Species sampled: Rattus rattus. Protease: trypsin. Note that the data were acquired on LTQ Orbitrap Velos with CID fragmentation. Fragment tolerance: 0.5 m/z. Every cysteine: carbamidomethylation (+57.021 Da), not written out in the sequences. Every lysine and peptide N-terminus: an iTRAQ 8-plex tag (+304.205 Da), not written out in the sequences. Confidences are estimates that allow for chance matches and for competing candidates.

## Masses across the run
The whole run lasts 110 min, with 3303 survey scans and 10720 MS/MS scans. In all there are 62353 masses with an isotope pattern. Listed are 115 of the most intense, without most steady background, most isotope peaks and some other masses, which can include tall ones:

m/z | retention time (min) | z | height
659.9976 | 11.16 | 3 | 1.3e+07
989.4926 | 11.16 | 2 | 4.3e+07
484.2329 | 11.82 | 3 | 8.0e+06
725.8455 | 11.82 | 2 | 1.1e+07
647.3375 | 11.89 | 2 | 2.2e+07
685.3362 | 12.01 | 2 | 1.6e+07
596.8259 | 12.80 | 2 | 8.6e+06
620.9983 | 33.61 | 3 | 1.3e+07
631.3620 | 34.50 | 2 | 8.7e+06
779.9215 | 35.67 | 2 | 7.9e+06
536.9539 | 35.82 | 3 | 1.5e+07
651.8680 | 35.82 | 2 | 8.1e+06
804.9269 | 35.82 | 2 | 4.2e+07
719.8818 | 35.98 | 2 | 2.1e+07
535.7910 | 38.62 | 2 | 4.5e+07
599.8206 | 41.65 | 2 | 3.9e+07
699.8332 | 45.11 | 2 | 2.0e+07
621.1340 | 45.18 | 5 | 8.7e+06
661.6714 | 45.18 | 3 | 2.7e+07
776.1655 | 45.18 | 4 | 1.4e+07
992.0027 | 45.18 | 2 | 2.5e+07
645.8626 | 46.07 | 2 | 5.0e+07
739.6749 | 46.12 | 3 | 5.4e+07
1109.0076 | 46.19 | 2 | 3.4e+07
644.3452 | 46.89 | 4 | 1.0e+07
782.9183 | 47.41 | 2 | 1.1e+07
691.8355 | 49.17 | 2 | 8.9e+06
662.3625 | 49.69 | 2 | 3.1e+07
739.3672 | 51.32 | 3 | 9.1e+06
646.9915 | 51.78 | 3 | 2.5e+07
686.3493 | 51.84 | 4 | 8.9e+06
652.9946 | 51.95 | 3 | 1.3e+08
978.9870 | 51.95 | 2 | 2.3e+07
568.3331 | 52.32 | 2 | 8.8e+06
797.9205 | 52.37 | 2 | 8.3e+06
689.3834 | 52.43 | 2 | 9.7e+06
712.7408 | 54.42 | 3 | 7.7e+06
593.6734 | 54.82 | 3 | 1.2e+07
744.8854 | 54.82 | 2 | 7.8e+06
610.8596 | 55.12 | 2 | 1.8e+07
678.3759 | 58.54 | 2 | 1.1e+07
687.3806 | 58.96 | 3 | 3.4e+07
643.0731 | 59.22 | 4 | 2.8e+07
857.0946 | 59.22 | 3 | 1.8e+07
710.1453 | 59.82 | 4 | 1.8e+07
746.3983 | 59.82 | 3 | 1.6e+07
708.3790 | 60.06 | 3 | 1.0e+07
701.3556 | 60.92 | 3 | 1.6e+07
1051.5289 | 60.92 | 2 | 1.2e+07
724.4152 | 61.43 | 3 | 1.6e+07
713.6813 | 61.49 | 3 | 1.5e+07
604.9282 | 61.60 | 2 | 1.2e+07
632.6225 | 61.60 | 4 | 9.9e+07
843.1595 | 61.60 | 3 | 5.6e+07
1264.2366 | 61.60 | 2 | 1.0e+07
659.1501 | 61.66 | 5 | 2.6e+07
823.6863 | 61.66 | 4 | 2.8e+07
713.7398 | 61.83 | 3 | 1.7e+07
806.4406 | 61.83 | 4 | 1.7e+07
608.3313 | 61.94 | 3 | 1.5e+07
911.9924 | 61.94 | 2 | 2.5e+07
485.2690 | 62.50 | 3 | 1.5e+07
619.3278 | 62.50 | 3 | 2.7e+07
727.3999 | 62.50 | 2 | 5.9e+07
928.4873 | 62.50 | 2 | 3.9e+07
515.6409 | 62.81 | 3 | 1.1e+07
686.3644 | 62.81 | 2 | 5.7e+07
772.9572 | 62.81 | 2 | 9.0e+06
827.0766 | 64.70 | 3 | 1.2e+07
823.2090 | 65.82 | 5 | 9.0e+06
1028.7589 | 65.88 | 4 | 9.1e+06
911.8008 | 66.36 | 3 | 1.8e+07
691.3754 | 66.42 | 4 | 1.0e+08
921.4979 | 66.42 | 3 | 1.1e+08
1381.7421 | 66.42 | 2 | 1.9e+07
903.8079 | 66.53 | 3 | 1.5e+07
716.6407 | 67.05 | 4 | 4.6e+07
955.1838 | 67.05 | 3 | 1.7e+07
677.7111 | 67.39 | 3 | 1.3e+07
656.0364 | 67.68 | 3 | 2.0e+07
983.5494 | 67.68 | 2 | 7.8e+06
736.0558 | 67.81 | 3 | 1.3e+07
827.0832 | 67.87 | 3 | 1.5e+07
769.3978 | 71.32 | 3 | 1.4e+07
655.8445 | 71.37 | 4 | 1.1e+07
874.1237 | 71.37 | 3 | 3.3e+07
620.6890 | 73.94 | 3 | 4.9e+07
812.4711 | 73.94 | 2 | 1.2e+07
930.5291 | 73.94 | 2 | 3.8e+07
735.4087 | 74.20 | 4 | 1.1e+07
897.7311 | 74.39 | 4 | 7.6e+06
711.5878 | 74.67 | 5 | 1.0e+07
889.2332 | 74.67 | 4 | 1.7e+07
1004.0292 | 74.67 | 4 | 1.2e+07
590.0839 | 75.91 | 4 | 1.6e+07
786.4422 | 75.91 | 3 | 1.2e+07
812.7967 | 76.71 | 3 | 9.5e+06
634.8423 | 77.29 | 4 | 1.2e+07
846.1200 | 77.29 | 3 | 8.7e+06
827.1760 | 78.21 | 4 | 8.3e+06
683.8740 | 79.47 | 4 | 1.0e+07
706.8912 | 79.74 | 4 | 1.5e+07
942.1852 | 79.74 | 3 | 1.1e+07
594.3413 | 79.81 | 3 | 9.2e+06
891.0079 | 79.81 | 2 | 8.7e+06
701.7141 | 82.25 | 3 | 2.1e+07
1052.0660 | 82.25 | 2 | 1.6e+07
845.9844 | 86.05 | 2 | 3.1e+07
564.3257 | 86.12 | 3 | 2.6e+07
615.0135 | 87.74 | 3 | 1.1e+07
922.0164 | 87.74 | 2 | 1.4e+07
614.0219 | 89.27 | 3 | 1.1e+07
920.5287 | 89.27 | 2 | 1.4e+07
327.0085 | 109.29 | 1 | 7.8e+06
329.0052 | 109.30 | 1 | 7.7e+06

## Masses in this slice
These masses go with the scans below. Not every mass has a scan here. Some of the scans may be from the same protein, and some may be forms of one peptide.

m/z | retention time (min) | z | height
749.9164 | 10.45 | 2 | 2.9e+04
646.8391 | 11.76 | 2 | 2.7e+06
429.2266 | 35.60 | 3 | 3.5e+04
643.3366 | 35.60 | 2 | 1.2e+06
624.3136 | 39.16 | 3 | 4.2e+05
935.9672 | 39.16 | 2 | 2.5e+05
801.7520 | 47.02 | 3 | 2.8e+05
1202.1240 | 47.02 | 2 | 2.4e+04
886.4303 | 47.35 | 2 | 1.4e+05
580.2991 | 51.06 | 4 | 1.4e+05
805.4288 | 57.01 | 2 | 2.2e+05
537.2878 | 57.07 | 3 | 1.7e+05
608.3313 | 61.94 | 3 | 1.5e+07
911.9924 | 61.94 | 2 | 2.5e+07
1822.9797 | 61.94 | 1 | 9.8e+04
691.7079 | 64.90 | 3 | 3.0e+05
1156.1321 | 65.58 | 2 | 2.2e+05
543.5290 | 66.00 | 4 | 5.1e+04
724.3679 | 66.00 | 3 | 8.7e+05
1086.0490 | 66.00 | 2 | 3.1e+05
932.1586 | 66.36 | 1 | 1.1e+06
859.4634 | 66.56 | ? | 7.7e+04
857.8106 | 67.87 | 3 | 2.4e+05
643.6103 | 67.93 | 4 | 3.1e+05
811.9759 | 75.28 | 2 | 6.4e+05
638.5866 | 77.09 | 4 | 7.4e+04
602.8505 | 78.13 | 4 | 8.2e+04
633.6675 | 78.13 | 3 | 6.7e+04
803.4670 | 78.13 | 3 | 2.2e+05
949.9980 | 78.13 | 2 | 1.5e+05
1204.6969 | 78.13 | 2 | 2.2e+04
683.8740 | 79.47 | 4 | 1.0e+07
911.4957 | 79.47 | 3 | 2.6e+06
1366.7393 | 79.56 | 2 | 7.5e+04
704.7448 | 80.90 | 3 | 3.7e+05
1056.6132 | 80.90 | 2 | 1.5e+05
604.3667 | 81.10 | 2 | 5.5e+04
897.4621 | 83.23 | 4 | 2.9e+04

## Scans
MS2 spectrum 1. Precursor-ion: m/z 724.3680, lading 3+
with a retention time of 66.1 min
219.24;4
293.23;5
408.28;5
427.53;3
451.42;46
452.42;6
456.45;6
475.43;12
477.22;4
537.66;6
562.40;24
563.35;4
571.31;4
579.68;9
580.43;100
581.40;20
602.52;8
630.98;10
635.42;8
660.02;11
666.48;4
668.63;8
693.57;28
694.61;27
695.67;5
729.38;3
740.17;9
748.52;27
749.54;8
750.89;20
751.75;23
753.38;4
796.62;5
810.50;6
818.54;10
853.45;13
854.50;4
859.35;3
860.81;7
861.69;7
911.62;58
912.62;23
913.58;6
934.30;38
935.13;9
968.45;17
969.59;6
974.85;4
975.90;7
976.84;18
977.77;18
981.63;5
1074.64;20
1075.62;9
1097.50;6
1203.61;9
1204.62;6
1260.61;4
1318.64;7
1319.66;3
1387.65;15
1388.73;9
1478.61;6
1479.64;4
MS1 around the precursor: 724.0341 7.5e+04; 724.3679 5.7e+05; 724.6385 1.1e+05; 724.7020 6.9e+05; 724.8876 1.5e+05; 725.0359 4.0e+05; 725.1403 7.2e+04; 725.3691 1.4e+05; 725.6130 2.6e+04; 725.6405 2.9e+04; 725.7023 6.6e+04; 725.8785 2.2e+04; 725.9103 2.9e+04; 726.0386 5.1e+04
Hits:
1. GLCLYYEDCIEK (0.99)
Explained peaks:
ion	m/z
y4(2+)	427.53
y1	451.42
y1 isotope	452.42
b2	475.43
y2-18	562.40
y2-18 isotope	563.35
y2	580.43
y2 isotope	581.40
b7(2+)	602.52
y7(2+)	630.98
b3	635.42
b8(2+)	660.02
y3	693.57
b9(2+)	740.17
b4	748.52
b4 isotope	749.54
b10(2+)	796.62
y4	853.45
y4 isotope	854.50
b5	911.62
b5 isotope	912.62
y5	968.45
y5 isotope	969.59
b6	1074.64
b6 isotope	1075.62
y6	1097.50
b7	1203.61
b7 isotope	1204.62
y7	1260.61
b8	1318.64
b8 isotope	1319.66
b9	1478.61
b9 isotope	1479.64

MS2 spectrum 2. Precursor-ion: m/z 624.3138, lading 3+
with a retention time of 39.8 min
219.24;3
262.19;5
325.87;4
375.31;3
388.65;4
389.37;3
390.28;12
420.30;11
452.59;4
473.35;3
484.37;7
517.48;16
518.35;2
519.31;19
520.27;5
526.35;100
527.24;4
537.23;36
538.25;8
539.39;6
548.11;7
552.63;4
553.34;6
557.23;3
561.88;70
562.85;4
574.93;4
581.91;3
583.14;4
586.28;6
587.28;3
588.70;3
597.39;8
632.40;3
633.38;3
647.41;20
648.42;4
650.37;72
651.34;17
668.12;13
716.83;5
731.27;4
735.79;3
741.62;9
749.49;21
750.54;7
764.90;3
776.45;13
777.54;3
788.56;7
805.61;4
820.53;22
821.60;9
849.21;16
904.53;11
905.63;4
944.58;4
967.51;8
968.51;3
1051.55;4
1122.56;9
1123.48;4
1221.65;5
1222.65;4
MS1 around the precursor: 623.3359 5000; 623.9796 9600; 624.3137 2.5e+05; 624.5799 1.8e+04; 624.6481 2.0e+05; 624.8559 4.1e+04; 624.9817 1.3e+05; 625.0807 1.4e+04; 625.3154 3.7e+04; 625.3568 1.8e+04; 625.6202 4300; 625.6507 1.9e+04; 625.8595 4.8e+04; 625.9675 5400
Hits:
1. DVQEQM[Oxidation]AVLM[Oxidation]QSR (0.99)
Explained peaks:
ion	m/z
y2	262.19
y6(2+)	375.31
y3	390.28
b1	420.30
y8(2+)	484.37
b6-18(2+)	517.48
b2	519.31
b6(2+)	526.35
y4	537.23
y4 isotope	538.25
b7(2+)	561.88
y5-18	632.40
b3	647.41
b3 isotope	648.42
y5	650.37
y5 isotope	651.34
b9(2+)	668.12
b10(2+)	741.62
y6	749.49
y6 isotope	750.54
b4	776.45
b4 isotope	777.54
b11(2+)	805.61
y7	820.53
y7 isotope	821.60
b12(2+)	849.21
b5	904.53
b5 isotope	905.63
y8	967.51
y8 isotope	968.51
b6	1051.55
b7	1122.56
b7 isotope	1123.48
b8	1221.65
b8 isotope	1222.65

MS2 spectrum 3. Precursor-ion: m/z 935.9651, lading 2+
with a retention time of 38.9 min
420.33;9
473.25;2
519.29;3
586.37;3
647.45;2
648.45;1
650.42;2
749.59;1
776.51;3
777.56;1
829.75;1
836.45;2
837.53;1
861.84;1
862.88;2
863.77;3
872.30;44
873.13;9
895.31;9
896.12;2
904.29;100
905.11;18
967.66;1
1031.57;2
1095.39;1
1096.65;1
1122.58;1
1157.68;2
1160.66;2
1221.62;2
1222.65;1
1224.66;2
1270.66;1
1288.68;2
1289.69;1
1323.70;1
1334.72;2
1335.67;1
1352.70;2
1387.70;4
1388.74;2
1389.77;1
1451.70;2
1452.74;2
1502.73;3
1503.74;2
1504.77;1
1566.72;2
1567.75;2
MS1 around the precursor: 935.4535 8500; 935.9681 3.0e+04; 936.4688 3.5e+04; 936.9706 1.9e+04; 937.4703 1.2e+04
The same neutral mass as scan 2, at another charge. Recurring here: that scan's b1, b3, b4, b5, b7, b8 and y5.
Hits:
1. DVQEQM[Oxidation]AVLM[Oxidation]QSR (0.99)
Explained peaks:
ion	m/z
b1	420.33
b3	647.45
b3 isotope	648.45
y5	650.42
b4	776.51
b4 isotope	777.56
b5	904.29
b5 isotope	905.11
b7	1122.58
b8	1221.62
b8 isotope	1222.65
y12	1451.70
y12 isotope	1452.74

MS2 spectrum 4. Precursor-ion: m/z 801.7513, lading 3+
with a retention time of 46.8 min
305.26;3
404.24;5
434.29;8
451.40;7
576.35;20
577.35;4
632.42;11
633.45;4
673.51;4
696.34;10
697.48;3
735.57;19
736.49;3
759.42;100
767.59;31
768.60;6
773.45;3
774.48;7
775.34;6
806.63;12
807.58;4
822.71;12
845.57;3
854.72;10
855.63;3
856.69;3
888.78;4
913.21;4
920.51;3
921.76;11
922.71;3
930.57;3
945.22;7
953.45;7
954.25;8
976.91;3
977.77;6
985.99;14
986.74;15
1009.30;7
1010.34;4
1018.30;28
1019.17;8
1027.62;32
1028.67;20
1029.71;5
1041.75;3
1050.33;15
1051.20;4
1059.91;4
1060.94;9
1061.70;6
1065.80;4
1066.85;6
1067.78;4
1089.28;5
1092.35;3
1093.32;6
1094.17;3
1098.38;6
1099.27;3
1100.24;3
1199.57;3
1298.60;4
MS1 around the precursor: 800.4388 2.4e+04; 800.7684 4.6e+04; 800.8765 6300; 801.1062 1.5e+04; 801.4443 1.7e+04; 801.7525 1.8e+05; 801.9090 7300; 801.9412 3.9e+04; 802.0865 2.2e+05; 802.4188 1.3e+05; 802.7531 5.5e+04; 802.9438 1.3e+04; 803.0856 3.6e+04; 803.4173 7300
Hits:
1. EM[Oxidation]DEQIRLM[Oxidation]DQNLK (0.99)
Explained peaks:
ion	m/z
y1	451.40
b3	696.34
b3 isotope	697.48
y4	806.63
y4 isotope	807.58
y11(2+)	854.72
b12(2+)	920.51
y5	921.76
y5 isotope	922.71
b5	953.45
y13(2+)	985.99

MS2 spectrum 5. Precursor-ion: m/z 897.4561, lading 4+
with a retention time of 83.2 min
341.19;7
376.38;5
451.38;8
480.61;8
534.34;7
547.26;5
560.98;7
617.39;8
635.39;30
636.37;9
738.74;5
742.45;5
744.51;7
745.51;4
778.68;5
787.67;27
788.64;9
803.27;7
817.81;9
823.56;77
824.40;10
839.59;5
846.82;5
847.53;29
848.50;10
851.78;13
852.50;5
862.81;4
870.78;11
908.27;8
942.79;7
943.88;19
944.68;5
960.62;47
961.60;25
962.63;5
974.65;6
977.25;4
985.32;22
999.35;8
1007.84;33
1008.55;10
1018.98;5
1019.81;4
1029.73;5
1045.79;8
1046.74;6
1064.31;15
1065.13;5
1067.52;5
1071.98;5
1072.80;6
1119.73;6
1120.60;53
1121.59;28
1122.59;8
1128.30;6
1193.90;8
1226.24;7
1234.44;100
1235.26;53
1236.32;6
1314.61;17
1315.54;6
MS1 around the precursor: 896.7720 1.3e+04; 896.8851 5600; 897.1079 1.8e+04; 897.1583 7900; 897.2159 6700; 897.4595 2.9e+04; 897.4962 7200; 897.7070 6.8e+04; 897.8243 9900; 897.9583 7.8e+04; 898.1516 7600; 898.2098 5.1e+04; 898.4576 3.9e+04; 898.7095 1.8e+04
Hits:
1. ASATPDICPDQLQLAQEATQVATEYGLVHR (0.99)
Explained peaks:
ion	m/z
b1	376.38
b3	534.34
b4-18	617.39
b4	635.39
b4 isotope	636.37
y6	744.51
y14(2+) or b12(2+)	787.67
y22(3+)	823.56
b6	847.53
b6 isotope	848.50
y15(2+)	851.78
y17(2+) or b15(2+)	943.88
b7	960.62
b7 isotope	961.60
y8	974.65
y18(2+) or b16(2+)	1007.84
y9	1045.79
y9 isotope	1046.74
y19(2+)	1064.31
b8	1120.60
b8 isotope	1121.59
y20(2+)	1128.30
y22(2+)	1234.44
b10-18 or y23(2+)	1314.61

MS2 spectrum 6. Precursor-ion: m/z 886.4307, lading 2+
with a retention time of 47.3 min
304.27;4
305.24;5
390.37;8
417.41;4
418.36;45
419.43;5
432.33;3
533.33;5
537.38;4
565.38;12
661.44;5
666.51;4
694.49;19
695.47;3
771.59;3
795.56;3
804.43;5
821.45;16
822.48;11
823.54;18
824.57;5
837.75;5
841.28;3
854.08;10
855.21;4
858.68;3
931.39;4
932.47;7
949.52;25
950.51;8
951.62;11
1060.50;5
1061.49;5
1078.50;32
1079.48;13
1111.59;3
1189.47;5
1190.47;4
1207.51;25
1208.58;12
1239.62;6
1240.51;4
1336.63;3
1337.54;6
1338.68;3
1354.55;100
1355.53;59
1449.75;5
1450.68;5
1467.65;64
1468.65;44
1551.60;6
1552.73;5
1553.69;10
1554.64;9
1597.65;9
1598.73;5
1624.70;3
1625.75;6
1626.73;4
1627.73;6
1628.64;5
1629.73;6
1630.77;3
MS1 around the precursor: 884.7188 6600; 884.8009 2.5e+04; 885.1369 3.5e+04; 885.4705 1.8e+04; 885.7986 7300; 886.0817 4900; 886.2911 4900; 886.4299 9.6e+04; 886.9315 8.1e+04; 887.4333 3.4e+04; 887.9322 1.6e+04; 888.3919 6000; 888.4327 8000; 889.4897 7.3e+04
Hits:
1. IFEEQCQTQER (0.99)
Explained peaks:
ion	m/z
y2	304.27
a1	390.37
b1	418.36
b1 isotope	419.43
y3	432.33
y4	533.33
a2	537.38
b2	565.38
y5	661.44
a3	666.51
b3	694.49
b3 isotope	695.47
a4	795.56
y6-17	804.43
y6	821.45
b4	823.54
b4 isotope	824.57
y7-18	931.39
y7-17	932.47
y7	949.52
y7 isotope	950.51
b5	951.62
y8-18	1060.50
y8	1078.50
y8 isotope	1079.48
b6	1111.59
y9-18	1189.47
y9	1207.51
y9 isotope	1208.58
b7	1239.62
b7 isotope	1240.51
y10-18	1336.63
y10-17	1337.54
y10-17 isotope	1338.68
y10	1354.55
y10 isotope	1355.53
b9-18	1450.68
b10	1597.65
b10 isotope	1598.73

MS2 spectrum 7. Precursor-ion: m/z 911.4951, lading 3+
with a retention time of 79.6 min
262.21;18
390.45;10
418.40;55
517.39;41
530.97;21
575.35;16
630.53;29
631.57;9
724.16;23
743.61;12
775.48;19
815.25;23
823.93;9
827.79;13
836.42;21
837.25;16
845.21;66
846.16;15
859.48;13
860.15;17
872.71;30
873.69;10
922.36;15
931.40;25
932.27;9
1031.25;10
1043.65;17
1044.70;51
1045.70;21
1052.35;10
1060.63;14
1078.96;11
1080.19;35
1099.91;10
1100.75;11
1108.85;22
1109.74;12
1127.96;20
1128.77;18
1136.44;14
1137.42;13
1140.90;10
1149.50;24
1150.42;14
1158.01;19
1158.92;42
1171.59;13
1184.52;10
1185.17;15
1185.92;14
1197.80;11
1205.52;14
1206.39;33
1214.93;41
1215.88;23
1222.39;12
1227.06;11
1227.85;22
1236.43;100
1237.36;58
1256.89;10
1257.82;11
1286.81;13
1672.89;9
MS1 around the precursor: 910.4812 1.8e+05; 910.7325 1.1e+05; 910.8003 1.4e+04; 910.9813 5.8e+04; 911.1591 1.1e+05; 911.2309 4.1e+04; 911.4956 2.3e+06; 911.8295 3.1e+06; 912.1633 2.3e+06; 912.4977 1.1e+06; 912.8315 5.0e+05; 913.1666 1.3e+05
Hits:
1. LVIIEGDLERTEERAELAESR (0.99)
Explained peaks:
ion	m/z
y2	262.21
a1	390.45
b1	418.40
b2	517.39
y9(2+)	530.97
y5	575.35
b3	630.53
b3 isotope	631.57
y12(2+)	724.16
b4	743.61
y7	775.48
y14(2+)	845.21
b5	872.71
b5 isotope	873.69
y16(2+) or y8	931.40
b7	1044.70
b7 isotope	1045.70
y18(2+)	1052.35
y9	1060.63
y19(2+)	1108.85
b17(2+)	1136.44
b18(2+) or y10-18	1171.59
b19(2+)	1236.43
b9	1286.81
b12	1672.89

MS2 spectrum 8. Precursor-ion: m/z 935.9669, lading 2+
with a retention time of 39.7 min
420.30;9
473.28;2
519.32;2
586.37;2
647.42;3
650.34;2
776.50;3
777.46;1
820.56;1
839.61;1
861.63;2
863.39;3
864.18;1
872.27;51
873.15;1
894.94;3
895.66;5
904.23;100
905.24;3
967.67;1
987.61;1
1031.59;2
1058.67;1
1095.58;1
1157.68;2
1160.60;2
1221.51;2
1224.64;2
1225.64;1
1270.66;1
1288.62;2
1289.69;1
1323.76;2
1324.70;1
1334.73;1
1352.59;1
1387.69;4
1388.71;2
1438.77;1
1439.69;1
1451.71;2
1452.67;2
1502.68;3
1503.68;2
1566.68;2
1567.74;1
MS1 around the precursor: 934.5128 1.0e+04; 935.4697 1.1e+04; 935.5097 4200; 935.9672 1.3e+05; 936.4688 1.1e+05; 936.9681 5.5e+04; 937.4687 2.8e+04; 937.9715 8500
The same neutral mass as scan 2, at another charge and at about the same time. The peaks in common include that scan's b1, b2, b3, b4, b8 and y5.
Hits:
1. DVQEQM[Oxidation]AVLM[Oxidation]QSR (0.99)
Explained peaks:
ion	m/z
b1	420.30
b2	519.32
b3	647.42
y5	650.34
b4	776.50
b4 isotope	777.46
b8	1221.51
y12	1451.71
y12 isotope	1452.67

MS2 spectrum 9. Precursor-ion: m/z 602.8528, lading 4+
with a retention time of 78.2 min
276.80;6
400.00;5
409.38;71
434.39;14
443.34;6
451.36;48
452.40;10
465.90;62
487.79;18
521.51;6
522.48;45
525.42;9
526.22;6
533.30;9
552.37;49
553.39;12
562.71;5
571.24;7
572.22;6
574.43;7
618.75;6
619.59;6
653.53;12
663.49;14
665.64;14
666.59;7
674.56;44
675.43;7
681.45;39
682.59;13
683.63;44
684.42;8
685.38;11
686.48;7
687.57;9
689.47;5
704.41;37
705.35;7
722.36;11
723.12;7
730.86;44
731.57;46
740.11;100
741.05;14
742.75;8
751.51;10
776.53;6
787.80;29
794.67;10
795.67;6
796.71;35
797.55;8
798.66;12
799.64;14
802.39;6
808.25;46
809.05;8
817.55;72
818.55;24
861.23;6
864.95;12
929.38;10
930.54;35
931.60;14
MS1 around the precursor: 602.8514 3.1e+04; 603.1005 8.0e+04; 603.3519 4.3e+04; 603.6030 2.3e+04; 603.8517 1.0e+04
Hits:
1. EVGNLLLENSQLLETK (0.99)
Explained peaks:
ion	m/z
y2(2+)	276.80
b1 or y1-17	434.39
y1	451.36
y1 isotope	452.40
b2	533.30
y2	552.37
y2 isotope	553.39
y3-18	663.49
y3	681.45
y3 isotope	682.59
y9(2+)	683.63
b10(2+)	687.57
b4	704.41
b4 isotope	705.35
y10(2+)	740.11
b11(2+)	751.51
y4-18	776.53
y4	794.67
y4 isotope	795.67
y11(2+)	796.71
b12(2+)	808.25
b5	817.55
b5 isotope	818.55
b6	930.54
b6 isotope	931.60

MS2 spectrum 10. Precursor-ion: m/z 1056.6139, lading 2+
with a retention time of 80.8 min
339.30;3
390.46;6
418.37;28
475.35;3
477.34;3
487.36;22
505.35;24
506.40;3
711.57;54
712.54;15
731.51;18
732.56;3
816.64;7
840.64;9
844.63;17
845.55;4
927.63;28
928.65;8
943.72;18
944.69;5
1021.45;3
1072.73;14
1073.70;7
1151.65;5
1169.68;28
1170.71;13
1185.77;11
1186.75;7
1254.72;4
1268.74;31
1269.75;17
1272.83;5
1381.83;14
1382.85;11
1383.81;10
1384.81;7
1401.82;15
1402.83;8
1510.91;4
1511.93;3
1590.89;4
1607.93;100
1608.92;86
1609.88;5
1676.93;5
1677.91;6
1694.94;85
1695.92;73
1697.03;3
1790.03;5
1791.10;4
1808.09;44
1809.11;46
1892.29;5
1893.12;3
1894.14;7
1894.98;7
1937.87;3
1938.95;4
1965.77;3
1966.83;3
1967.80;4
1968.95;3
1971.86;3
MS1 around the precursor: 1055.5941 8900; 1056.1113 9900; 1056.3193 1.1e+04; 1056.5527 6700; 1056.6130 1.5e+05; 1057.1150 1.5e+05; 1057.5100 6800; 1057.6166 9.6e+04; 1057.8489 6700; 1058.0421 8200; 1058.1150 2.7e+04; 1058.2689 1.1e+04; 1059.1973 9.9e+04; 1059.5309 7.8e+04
Hits:
1. LSPEIVELSEPLQVVR (0.99)
Explained peaks:
ion	m/z
a1	390.46
b1	418.37
a2	477.34
b2-18	487.36
b2	505.35
b2 isotope	506.40
y6	711.57
y6 isotope	712.54
b4	731.51
b4 isotope	732.56
a5	816.64
y7	840.64
b5	844.63
b5 isotope	845.55
y8	927.63
y8 isotope	928.65
b6	943.72
b6 isotope	944.69
b7	1072.73
b7 isotope	1073.70
y10-18	1151.65
y10	1169.68
y10 isotope	1170.71
b8	1185.77
b8 isotope	1186.75
b9-18	1254.72
y11	1268.74
y11 isotope	1269.75
b9	1272.83
y12	1381.83
y12 isotope	1382.85
b10	1401.82
b10 isotope	1402.83
y13	1510.91
y13 isotope	1511.93
y14-17	1590.89
y14	1607.93
y14 isotope	1608.92
y15-18	1676.93
y15-17	1677.91
y15	1694.94
y15 isotope	1695.92

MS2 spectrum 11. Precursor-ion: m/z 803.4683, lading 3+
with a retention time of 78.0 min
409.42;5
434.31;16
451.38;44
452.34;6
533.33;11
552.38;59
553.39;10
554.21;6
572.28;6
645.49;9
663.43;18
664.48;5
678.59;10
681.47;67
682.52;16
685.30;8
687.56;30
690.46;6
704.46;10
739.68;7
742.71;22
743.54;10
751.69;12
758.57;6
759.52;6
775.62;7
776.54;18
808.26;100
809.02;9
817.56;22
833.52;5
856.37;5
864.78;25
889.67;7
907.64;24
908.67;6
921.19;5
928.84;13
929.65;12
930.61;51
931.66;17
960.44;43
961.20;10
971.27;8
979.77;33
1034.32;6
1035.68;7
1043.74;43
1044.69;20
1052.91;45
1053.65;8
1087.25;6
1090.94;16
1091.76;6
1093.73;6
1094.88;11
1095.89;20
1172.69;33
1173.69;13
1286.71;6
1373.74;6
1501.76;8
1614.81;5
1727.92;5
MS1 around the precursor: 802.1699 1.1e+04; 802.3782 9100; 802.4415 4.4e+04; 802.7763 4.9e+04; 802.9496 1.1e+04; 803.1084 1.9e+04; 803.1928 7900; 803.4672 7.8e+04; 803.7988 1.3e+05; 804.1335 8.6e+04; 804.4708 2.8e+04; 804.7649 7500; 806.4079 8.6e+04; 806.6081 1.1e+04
Same neutral mass as scan 9, in a different charge state and at about the same time. Recurring here: that scan's b5, b6, b10(2+), b11(2+), b12(2+), y1, y2 and y3.
Hits:
1. EVGNLLLENSQLLETK (0.99)
Explained peaks:
ion	m/z
b1	434.31
y1	451.38
y1 isotope	452.34
b2	533.33
y2	552.38
y2 isotope	553.39
y3-18	663.43
b10-18(2+)	678.59
y3	681.47
y3 isotope	682.52
b10(2+)	687.56
b4	704.46
b11-18(2+)	742.71
b11(2+)	751.69
y4-18	776.54
b12(2+)	808.26
b5	817.56
b13(2+)	864.78
y5-18	889.67
y5	907.64
y5 isotope	908.67
b6	930.61
b6 isotope	931.66
b15(2+)	979.77
y6	1035.68
b7	1043.74
b7 isotope	1044.69
b8	1172.69
b8 isotope	1173.69
b9	1286.71
b10	1373.74
b11	1501.76
b12	1614.81
b13	1727.92

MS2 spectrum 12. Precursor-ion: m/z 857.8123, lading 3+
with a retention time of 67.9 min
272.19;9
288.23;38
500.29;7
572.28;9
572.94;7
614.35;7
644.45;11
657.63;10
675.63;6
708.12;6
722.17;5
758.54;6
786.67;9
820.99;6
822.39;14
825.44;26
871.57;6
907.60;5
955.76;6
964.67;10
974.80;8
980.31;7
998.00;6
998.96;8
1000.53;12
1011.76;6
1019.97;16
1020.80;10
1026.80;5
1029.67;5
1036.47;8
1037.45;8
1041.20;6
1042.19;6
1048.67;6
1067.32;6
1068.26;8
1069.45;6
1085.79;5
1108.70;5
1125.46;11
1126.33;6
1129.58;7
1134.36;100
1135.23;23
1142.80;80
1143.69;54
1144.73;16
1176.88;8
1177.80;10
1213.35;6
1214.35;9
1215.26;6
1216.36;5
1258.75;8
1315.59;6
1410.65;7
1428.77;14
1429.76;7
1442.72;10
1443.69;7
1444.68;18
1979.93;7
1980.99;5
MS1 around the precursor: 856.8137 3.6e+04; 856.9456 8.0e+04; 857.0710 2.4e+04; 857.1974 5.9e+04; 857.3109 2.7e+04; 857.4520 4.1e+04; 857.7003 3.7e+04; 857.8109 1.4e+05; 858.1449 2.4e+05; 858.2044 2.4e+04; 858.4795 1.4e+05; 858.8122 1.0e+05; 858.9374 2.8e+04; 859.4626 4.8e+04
Hits:
1. PLENLEEEGLPKNPDLR (0.99)
Explained peaks:
ion	m/z
y2	288.23
y4	500.29
y7(2+)	572.28
y5	614.35
b3	644.45
y9(2+)	657.63
y10(2+)	722.17
b4	758.54
y11(2+)	786.67
b5	871.57
y13(2+)	907.60
y14(2+)	964.67
b6	1000.53
y15-18(2+)	1019.97
b13(2+)	1036.47
y16(2+)	1085.79
b7	1129.58
b15(2+)	1142.80
y7	1143.69
y7 isotope	1144.73
b8	1258.75
b9	1315.59
b10	1428.77
b10 isotope	1429.76
y10	1442.72
y10 isotope	1443.69

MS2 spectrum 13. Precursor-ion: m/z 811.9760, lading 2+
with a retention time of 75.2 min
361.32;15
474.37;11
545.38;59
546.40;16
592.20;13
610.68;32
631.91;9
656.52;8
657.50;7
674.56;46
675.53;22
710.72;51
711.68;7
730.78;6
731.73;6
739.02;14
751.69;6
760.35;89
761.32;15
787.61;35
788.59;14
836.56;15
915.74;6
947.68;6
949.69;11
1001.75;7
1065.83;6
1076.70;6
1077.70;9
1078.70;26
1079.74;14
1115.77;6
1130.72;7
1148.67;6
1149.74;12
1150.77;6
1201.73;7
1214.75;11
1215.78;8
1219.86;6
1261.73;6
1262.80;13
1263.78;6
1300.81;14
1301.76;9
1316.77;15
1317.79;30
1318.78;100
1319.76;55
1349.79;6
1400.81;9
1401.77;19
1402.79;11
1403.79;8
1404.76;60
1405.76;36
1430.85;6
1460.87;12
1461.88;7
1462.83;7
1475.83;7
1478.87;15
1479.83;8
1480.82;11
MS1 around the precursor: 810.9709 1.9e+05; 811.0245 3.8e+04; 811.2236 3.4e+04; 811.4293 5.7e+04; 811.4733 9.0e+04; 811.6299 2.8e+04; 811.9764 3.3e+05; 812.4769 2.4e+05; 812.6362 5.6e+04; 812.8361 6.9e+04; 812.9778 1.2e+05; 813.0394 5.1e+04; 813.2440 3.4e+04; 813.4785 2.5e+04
Hits: none found

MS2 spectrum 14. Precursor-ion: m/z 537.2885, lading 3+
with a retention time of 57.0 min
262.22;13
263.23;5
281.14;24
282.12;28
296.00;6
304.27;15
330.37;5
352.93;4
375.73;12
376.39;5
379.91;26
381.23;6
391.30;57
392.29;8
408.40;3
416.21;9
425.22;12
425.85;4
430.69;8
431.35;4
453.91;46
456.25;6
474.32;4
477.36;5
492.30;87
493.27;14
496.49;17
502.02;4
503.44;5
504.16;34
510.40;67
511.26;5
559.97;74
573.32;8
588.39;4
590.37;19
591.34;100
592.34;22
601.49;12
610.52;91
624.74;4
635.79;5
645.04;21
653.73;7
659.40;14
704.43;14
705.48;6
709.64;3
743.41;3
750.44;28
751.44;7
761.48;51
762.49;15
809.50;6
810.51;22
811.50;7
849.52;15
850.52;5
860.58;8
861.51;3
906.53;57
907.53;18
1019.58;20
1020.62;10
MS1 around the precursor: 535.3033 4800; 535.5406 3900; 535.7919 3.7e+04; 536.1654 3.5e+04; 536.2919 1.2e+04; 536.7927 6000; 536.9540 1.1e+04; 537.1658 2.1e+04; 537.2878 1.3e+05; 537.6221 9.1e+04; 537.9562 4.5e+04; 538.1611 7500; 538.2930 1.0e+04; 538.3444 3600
Hits:
1. DGLCVGIVTSER (0.99)
Explained peaks:
ion	m/z
y2	304.27
y6(2+)	352.93
b4(2+)	375.73
y7(2+)	381.23
y3	391.30
y8(2+)	430.69
b6(2+)	453.91
y4-18	474.32
b2	477.36
y4	492.30
y4 isotope	493.27
b7(2+)	510.40
b8(2+)	559.97
y5-18	573.32
b3	590.37
y5	591.34
y5 isotope	592.34
b9-18(2+)	601.49
b9(2+)	610.52
b10-18(2+)	645.04
y6	704.43
y6 isotope	705.48
b4	750.44
b4 isotope	751.44
y7	761.48
y7 isotope	762.49
b5	849.52
b5 isotope	850.52
y8	860.58
y8 isotope	861.51
b6	906.53
b6 isotope	907.53
b7	1019.58

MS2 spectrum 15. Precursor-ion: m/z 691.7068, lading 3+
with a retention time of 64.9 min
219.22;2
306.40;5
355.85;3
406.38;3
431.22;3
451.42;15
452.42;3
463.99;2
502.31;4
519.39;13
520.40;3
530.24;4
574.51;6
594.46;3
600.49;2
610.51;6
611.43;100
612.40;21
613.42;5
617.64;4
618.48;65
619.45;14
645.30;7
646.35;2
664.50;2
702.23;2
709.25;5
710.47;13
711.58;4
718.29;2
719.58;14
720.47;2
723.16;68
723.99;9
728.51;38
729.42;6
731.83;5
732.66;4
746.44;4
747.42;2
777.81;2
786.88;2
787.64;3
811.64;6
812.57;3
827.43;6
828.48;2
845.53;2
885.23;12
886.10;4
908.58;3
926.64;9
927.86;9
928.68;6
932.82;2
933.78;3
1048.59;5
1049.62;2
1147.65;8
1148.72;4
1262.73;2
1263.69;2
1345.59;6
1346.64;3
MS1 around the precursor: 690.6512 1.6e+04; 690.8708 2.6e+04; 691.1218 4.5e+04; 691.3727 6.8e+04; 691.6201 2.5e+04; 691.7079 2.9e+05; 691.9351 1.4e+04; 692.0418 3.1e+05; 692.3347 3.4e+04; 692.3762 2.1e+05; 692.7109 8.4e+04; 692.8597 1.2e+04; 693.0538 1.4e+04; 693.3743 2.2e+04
Hits:
1. TIVPW[Dioxidation]DVDTVCK (0.80)
Explained peaks:
ion	m/z
y2(2+)	306.40
y3(2+)	355.85
y1	451.42
y1 isotope	452.42
y5(2+)	463.99
b2	519.39
b2 isotope	520.40
b7(2+)	574.51
y2-17	594.46
y2	611.43
y2 isotope	612.40
b3	618.48
b3 isotope	619.45
y3	710.47
y3 isotope	711.58
y9-18(2+)	719.58
b10-18(2+)	723.16
y9(2+)	728.51
y4	811.64
y4 isotope	812.57
y5-18	908.58
y5	926.64
b6	1048.59
b6 isotope	1049.62
b7	1147.65
b7 isotope	1148.72
b8	1262.73
b8 isotope	1263.69

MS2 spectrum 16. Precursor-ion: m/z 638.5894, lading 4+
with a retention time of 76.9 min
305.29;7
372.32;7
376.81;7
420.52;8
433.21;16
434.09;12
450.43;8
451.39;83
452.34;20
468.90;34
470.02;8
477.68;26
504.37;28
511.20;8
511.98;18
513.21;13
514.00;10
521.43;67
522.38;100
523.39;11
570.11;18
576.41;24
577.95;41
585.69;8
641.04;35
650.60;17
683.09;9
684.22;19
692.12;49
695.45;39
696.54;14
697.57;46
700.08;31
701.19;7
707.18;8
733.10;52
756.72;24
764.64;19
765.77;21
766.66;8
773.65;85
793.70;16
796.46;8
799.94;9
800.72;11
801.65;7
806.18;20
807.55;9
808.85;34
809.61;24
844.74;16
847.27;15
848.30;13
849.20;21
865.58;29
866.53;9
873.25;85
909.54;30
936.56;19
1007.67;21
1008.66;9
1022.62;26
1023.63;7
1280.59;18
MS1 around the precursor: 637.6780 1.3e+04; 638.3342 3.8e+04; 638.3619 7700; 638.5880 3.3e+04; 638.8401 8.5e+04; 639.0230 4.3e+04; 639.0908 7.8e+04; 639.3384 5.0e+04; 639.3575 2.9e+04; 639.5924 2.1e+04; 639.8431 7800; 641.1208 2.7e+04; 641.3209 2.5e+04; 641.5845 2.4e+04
Hits: none found

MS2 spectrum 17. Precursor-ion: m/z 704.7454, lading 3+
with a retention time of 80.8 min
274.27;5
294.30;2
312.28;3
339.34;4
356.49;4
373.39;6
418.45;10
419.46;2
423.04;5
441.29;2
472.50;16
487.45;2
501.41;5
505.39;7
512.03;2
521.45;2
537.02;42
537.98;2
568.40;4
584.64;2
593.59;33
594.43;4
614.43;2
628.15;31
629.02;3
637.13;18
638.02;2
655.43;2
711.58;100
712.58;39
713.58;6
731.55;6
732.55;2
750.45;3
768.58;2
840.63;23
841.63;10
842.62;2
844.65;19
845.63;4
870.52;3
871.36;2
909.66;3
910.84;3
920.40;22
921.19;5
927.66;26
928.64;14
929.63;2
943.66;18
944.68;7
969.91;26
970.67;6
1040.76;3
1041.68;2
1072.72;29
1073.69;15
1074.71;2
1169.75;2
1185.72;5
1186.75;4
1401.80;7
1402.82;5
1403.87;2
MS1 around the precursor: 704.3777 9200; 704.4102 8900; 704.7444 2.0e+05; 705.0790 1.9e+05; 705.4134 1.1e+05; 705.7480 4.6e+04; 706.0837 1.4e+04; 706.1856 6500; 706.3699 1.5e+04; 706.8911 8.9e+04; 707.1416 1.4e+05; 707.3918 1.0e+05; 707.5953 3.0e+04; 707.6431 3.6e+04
The same neutral mass as scan 10, in a different charge state and at about the same time. Recurring here: that scan's b6, b7, b8, b10, y6, y7, y8 and y10.
Hits:
1. LSPEIVELSEPLQVVR (0.99)
Explained peaks:
ion	m/z
y2	274.27
y3	373.39
b1	418.45
b1 isotope	419.46
b6(2+)	472.50
y4	501.41
b2	505.39
b7(2+)	537.02
b8(2+)	593.59
b9-18(2+)	628.15
b9(2+)	637.13
y6	711.58
y6 isotope	712.58
b4	731.55
b4 isotope	732.55
y7	840.63
y7 isotope	841.63
b5	844.65
b5 isotope	845.63
b13(2+)	870.52
y8-18	909.66
b14(2+)	920.40
y8	927.66
y8 isotope	928.64
b6	943.66
b6 isotope	944.68
b15(2+)	969.91
y9	1040.76
y9 isotope	1041.68
b7	1072.72
b7 isotope	1073.69
y10	1169.75
b8	1185.72
b8 isotope	1186.75
b10	1401.80
b10 isotope	1402.82

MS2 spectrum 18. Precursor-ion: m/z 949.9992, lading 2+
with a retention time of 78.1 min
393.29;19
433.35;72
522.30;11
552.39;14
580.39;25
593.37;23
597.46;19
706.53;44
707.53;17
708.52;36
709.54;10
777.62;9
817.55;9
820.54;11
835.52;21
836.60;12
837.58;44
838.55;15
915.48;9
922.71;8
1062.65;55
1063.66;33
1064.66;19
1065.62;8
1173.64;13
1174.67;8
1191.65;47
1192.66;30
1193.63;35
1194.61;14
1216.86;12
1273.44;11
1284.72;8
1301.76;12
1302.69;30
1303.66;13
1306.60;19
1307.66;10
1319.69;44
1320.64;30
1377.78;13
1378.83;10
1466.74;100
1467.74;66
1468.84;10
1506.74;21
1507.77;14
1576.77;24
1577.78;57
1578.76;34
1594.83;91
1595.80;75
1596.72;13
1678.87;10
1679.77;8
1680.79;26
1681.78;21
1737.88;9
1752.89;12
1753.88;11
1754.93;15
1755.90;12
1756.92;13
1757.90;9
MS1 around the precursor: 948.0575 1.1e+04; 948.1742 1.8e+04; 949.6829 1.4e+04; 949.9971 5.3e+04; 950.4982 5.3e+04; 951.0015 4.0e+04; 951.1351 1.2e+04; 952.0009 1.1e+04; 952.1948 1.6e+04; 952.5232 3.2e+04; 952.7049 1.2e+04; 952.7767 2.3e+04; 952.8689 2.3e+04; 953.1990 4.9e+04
Hits:
1. QFQELNELAEFAR (0.99)
Explained peaks:
ion	m/z
y3	393.29
b1	433.35
y4	522.30
a2	552.39
b2	580.39
y5	593.37
y6	706.53
y6 isotope	707.53
b3	708.52
b3 isotope	709.54
y7-18	817.55
b4-17	820.54
y7	835.52
y7 isotope	836.60
b4	837.58
b4 isotope	838.55
y9	1062.65
y9 isotope	1063.66
b6	1064.66
b6 isotope	1065.62
y10-18	1173.64
y10	1191.65
y10 isotope	1192.66
b7	1193.63
b7 isotope	1194.61
y11-18	1301.76
y11-17	1302.69
y11-17 isotope	1303.66
y11	1319.69
y11 isotope	1320.64
b9	1377.78
b9 isotope	1378.83
y12	1466.74
y12 isotope	1467.74
b10	1506.74
b10 isotope	1507.77

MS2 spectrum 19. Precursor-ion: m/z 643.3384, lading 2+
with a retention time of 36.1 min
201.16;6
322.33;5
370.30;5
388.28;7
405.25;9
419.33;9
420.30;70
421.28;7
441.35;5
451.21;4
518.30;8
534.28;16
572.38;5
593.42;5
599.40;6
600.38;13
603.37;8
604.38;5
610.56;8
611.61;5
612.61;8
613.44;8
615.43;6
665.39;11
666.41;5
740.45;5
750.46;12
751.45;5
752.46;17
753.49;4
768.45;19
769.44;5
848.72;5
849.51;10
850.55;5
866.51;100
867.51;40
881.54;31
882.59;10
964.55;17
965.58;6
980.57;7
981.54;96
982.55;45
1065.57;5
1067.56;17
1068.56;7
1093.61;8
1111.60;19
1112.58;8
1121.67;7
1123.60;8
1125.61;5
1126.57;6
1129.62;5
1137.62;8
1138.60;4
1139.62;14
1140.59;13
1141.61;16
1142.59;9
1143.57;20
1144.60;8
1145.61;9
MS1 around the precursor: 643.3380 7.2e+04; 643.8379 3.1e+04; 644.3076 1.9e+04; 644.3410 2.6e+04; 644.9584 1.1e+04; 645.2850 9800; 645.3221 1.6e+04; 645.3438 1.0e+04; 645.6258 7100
Hits:
1. DNSFITER (0.99)
Explained peaks:
ion	m/z
y3-17	388.28
y3	405.25
b1	420.30
b1 isotope	421.28
y4	518.30
b2	534.28
a3	593.42
b3-18	603.37
y5	665.39
y5 isotope	666.41
a4	740.45
b4-18	750.46
y6	752.46
y6 isotope	753.49
b4	768.45
b4 isotope	769.44
y7-17	849.51
y7-17 isotope	850.55
y7	866.51
y7 isotope	867.51
b5	881.54
b5 isotope	882.59
b6-18	964.55
b7-18	1093.61
b7	1111.60
b7 isotope	1112.58

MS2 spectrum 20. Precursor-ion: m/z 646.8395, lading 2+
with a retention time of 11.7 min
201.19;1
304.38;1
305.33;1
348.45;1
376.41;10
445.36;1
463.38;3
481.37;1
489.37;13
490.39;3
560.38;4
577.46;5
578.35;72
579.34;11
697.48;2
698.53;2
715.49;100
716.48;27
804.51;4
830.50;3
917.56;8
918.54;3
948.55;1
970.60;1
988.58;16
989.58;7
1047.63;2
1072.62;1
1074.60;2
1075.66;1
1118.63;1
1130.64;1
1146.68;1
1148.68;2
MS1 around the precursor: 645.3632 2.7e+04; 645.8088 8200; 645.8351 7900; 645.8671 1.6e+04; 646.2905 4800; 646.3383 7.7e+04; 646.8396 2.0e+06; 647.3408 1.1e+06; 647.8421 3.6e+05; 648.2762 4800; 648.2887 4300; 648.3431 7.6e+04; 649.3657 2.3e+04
Hits:
1. ASDPESGVAR (0.99)
Explained peaks:
ion	m/z
b1	376.41
b2-18	445.36
b2	463.38
y5	489.37
y5 isotope	490.39
b3-18	560.38
b3	578.35
b3 isotope	579.34
y7-18	697.48
y7	715.49
y7 isotope	716.48
b5	804.51
y8	830.50
y9	917.56
y9 isotope	918.54
b7	948.55
b8	1047.63
b9	1118.63

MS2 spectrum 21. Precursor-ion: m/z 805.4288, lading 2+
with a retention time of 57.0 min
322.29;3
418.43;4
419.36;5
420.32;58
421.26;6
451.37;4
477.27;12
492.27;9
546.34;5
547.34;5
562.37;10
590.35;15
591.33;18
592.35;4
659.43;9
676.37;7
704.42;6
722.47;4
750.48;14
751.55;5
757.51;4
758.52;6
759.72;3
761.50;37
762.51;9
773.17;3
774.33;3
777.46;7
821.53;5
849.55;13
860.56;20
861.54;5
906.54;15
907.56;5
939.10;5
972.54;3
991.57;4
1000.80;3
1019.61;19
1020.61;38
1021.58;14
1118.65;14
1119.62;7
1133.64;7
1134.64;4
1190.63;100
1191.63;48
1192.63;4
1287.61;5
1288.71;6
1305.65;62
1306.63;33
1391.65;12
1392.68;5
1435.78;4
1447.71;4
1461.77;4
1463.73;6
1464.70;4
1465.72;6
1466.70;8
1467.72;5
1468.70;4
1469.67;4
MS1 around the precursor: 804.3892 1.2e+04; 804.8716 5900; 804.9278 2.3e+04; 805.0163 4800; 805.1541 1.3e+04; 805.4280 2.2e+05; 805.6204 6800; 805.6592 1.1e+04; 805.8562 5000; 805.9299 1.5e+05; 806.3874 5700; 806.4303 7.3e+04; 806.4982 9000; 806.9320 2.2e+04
The same neutral mass as scan 14, in a different charge state and at about the same time. Shared peaks include that scan's b5, b6, b7, y4, y5, y6, y7 and y8.
Hits:
1. DGLCVGIVTSER (0.99)
Explained peaks:
ion	m/z
b1	420.32
b1 isotope	421.26
b2	477.27
y4	492.27
a3	562.37
b3	590.35
y5	591.33
y5 isotope	592.35
y6	704.42
a4	722.47
b4	750.48
b4 isotope	751.55
y7	761.50
y7 isotope	762.51
a5	821.53
b5	849.55
y8	860.56
y8 isotope	861.54
b6	906.54
b6 isotope	907.56
a7	991.57
b7	1019.61
y9	1020.61
y9 isotope	1021.58
b8	1118.65
b8 isotope	1119.62
y10	1133.64
y10 isotope	1134.64
y11	1190.63
y11 isotope	1191.63
b10-18	1288.71
b11	1435.78

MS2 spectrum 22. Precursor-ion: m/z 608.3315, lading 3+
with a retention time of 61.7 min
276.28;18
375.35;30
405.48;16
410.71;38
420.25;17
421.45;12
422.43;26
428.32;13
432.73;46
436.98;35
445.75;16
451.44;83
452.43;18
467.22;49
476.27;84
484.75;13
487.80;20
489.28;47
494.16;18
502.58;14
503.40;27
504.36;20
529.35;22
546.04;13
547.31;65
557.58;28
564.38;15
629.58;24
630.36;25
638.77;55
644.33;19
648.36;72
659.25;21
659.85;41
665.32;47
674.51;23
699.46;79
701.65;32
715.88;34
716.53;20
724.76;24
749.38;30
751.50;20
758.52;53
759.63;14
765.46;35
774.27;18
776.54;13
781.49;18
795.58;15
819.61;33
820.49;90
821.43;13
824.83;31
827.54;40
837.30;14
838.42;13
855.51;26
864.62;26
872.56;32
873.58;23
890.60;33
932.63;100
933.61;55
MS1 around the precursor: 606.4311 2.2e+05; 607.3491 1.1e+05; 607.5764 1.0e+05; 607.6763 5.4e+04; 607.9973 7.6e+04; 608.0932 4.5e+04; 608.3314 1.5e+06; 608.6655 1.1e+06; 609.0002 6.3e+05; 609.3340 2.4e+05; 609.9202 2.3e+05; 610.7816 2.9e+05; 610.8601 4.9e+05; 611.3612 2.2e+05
Hits:
1. SLEDALNQTATVTR (0.99)
Explained peaks:
ion	m/z
y2	276.28
y3	375.35
y8(2+)	445.75
y4	476.27
y9(2+)	502.58
y5	547.31
b9(2+)	638.77
y6	648.36
y12(2+)	659.85
b10(2+)	674.51
y13(2+)	716.53
b4	749.38
b12-18(2+)	765.46
y7	776.54
b5	820.49
b5 isotope	821.43
b13(2+)	824.83
y8	890.60

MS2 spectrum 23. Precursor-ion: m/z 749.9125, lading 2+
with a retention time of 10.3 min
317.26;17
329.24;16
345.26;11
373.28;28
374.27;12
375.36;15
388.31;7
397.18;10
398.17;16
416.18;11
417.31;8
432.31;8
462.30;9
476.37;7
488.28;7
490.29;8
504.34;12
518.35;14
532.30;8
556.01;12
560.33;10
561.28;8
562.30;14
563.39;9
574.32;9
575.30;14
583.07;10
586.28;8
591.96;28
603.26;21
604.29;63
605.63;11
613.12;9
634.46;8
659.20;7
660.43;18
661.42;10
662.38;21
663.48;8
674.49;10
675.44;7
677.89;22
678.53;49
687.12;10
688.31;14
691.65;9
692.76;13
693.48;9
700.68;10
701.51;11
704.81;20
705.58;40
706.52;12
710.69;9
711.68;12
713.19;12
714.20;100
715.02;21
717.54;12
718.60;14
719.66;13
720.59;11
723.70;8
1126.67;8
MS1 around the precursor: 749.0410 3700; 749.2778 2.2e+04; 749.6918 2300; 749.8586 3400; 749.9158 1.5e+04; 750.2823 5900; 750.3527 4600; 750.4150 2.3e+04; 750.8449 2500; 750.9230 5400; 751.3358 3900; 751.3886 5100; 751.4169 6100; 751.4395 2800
Hits: unidentified

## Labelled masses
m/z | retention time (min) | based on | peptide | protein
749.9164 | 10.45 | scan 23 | unassigned | -
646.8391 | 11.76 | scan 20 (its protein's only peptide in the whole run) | ASDPESGVAR | Ddx56 (rests on one peptide)
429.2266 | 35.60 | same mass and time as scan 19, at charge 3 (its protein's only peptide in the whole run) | DNSFITER | Sp110 (rests on one peptide)
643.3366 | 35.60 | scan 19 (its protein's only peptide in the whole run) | DNSFITER | Sp110 (rests on one peptide)
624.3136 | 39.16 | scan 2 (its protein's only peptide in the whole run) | DVQEQM[Oxidation]AVLM[Oxidation]QSR | Rabep1 (rests on one peptide)
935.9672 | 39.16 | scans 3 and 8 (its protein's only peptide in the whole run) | DVQEQM[Oxidation]AVLM[Oxidation]QSR | Rabep1 (rests on one peptide)
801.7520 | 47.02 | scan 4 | EM[Oxidation]DEQIRLM[Oxidation]DQNLK | Tpm3
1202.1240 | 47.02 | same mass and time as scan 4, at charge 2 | EM[Oxidation]DEQIRLM[Oxidation]DQNLK | Tpm3
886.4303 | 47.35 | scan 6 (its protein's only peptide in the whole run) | IFEEQCQTQER | Phosphatidylinositol 3-kinase (O55168) (rests on one peptide)
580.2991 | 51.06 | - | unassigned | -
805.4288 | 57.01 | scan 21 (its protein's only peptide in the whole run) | DGLCVGIVTSER | Rnf213 (rests on one peptide)
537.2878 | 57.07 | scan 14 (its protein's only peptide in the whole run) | DGLCVGIVTSER | Rnf213 (rests on one peptide)
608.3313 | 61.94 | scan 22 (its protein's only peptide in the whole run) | SLEDALNQTATVTR | Immt (rests on one peptide)
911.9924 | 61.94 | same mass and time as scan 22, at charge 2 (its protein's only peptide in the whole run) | SLEDALNQTATVTR | Immt (rests on one peptide)
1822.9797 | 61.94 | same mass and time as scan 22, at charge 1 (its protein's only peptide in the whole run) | SLEDALNQTATVTR | Immt (rests on one peptide)
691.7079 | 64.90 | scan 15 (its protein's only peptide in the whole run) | TIVPW[Dioxidation]DVDTVCK (uncertain) | Bckdhb, if the peptide is right (rests on one peptide)
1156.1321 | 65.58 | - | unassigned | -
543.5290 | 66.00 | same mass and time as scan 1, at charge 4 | GLCLYYEDCIEK | Dnajc7
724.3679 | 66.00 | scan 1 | GLCLYYEDCIEK | Dnajc7
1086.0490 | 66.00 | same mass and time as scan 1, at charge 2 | GLCLYYEDCIEK | Dnajc7
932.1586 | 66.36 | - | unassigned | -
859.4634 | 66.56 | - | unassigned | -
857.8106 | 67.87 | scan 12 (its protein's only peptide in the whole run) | PLENLEEEGLPKNPDLR | Psmd6 (rests on one peptide)
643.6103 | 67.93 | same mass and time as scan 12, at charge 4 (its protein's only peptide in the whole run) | PLENLEEEGLPKNPDLR | Psmd6 (rests on one peptide)
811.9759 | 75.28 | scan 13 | unassigned | -
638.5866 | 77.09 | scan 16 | unassigned | -
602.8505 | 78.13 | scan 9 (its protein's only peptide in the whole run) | EVGNLLLENSQLLETK | Mapk8ip3 (rests on one peptide)
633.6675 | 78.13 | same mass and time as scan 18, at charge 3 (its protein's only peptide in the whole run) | QFQELNELAEFAR | Orai1 (rests on one peptide)
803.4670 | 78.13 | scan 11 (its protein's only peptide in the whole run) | EVGNLLLENSQLLETK | Mapk8ip3 (rests on one peptide)
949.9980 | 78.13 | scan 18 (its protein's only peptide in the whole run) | QFQELNELAEFAR | Orai1 (rests on one peptide)
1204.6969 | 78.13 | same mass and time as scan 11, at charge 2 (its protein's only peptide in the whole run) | EVGNLLLENSQLLETK | Mapk8ip3 (rests on one peptide)
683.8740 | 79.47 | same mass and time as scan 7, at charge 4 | LVIIEGDLERTEERAELAESR | Tpm3
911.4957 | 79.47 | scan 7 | LVIIEGDLERTEERAELAESR | Tpm3
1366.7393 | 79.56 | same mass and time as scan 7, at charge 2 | LVIIEGDLERTEERAELAESR | Tpm3
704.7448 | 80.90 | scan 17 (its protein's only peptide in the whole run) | LSPEIVELSEPLQVVR | P4htm (rests on one peptide)
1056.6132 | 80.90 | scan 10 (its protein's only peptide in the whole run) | LSPEIVELSEPLQVVR | P4htm (rests on one peptide)
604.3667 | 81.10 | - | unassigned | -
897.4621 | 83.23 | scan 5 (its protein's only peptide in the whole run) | ASATPDICPDQLQLAQEATQVATEYGLVHR | Rhpn1 (rests on one peptide)

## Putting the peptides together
- Scans 4 and 7: 2 peptides of Tropomyosin alpha-3 chain (Tpm3, Q63610, Rattus norvegicus). These scans cover residues 133-153 and 156-169 of its 248 residues.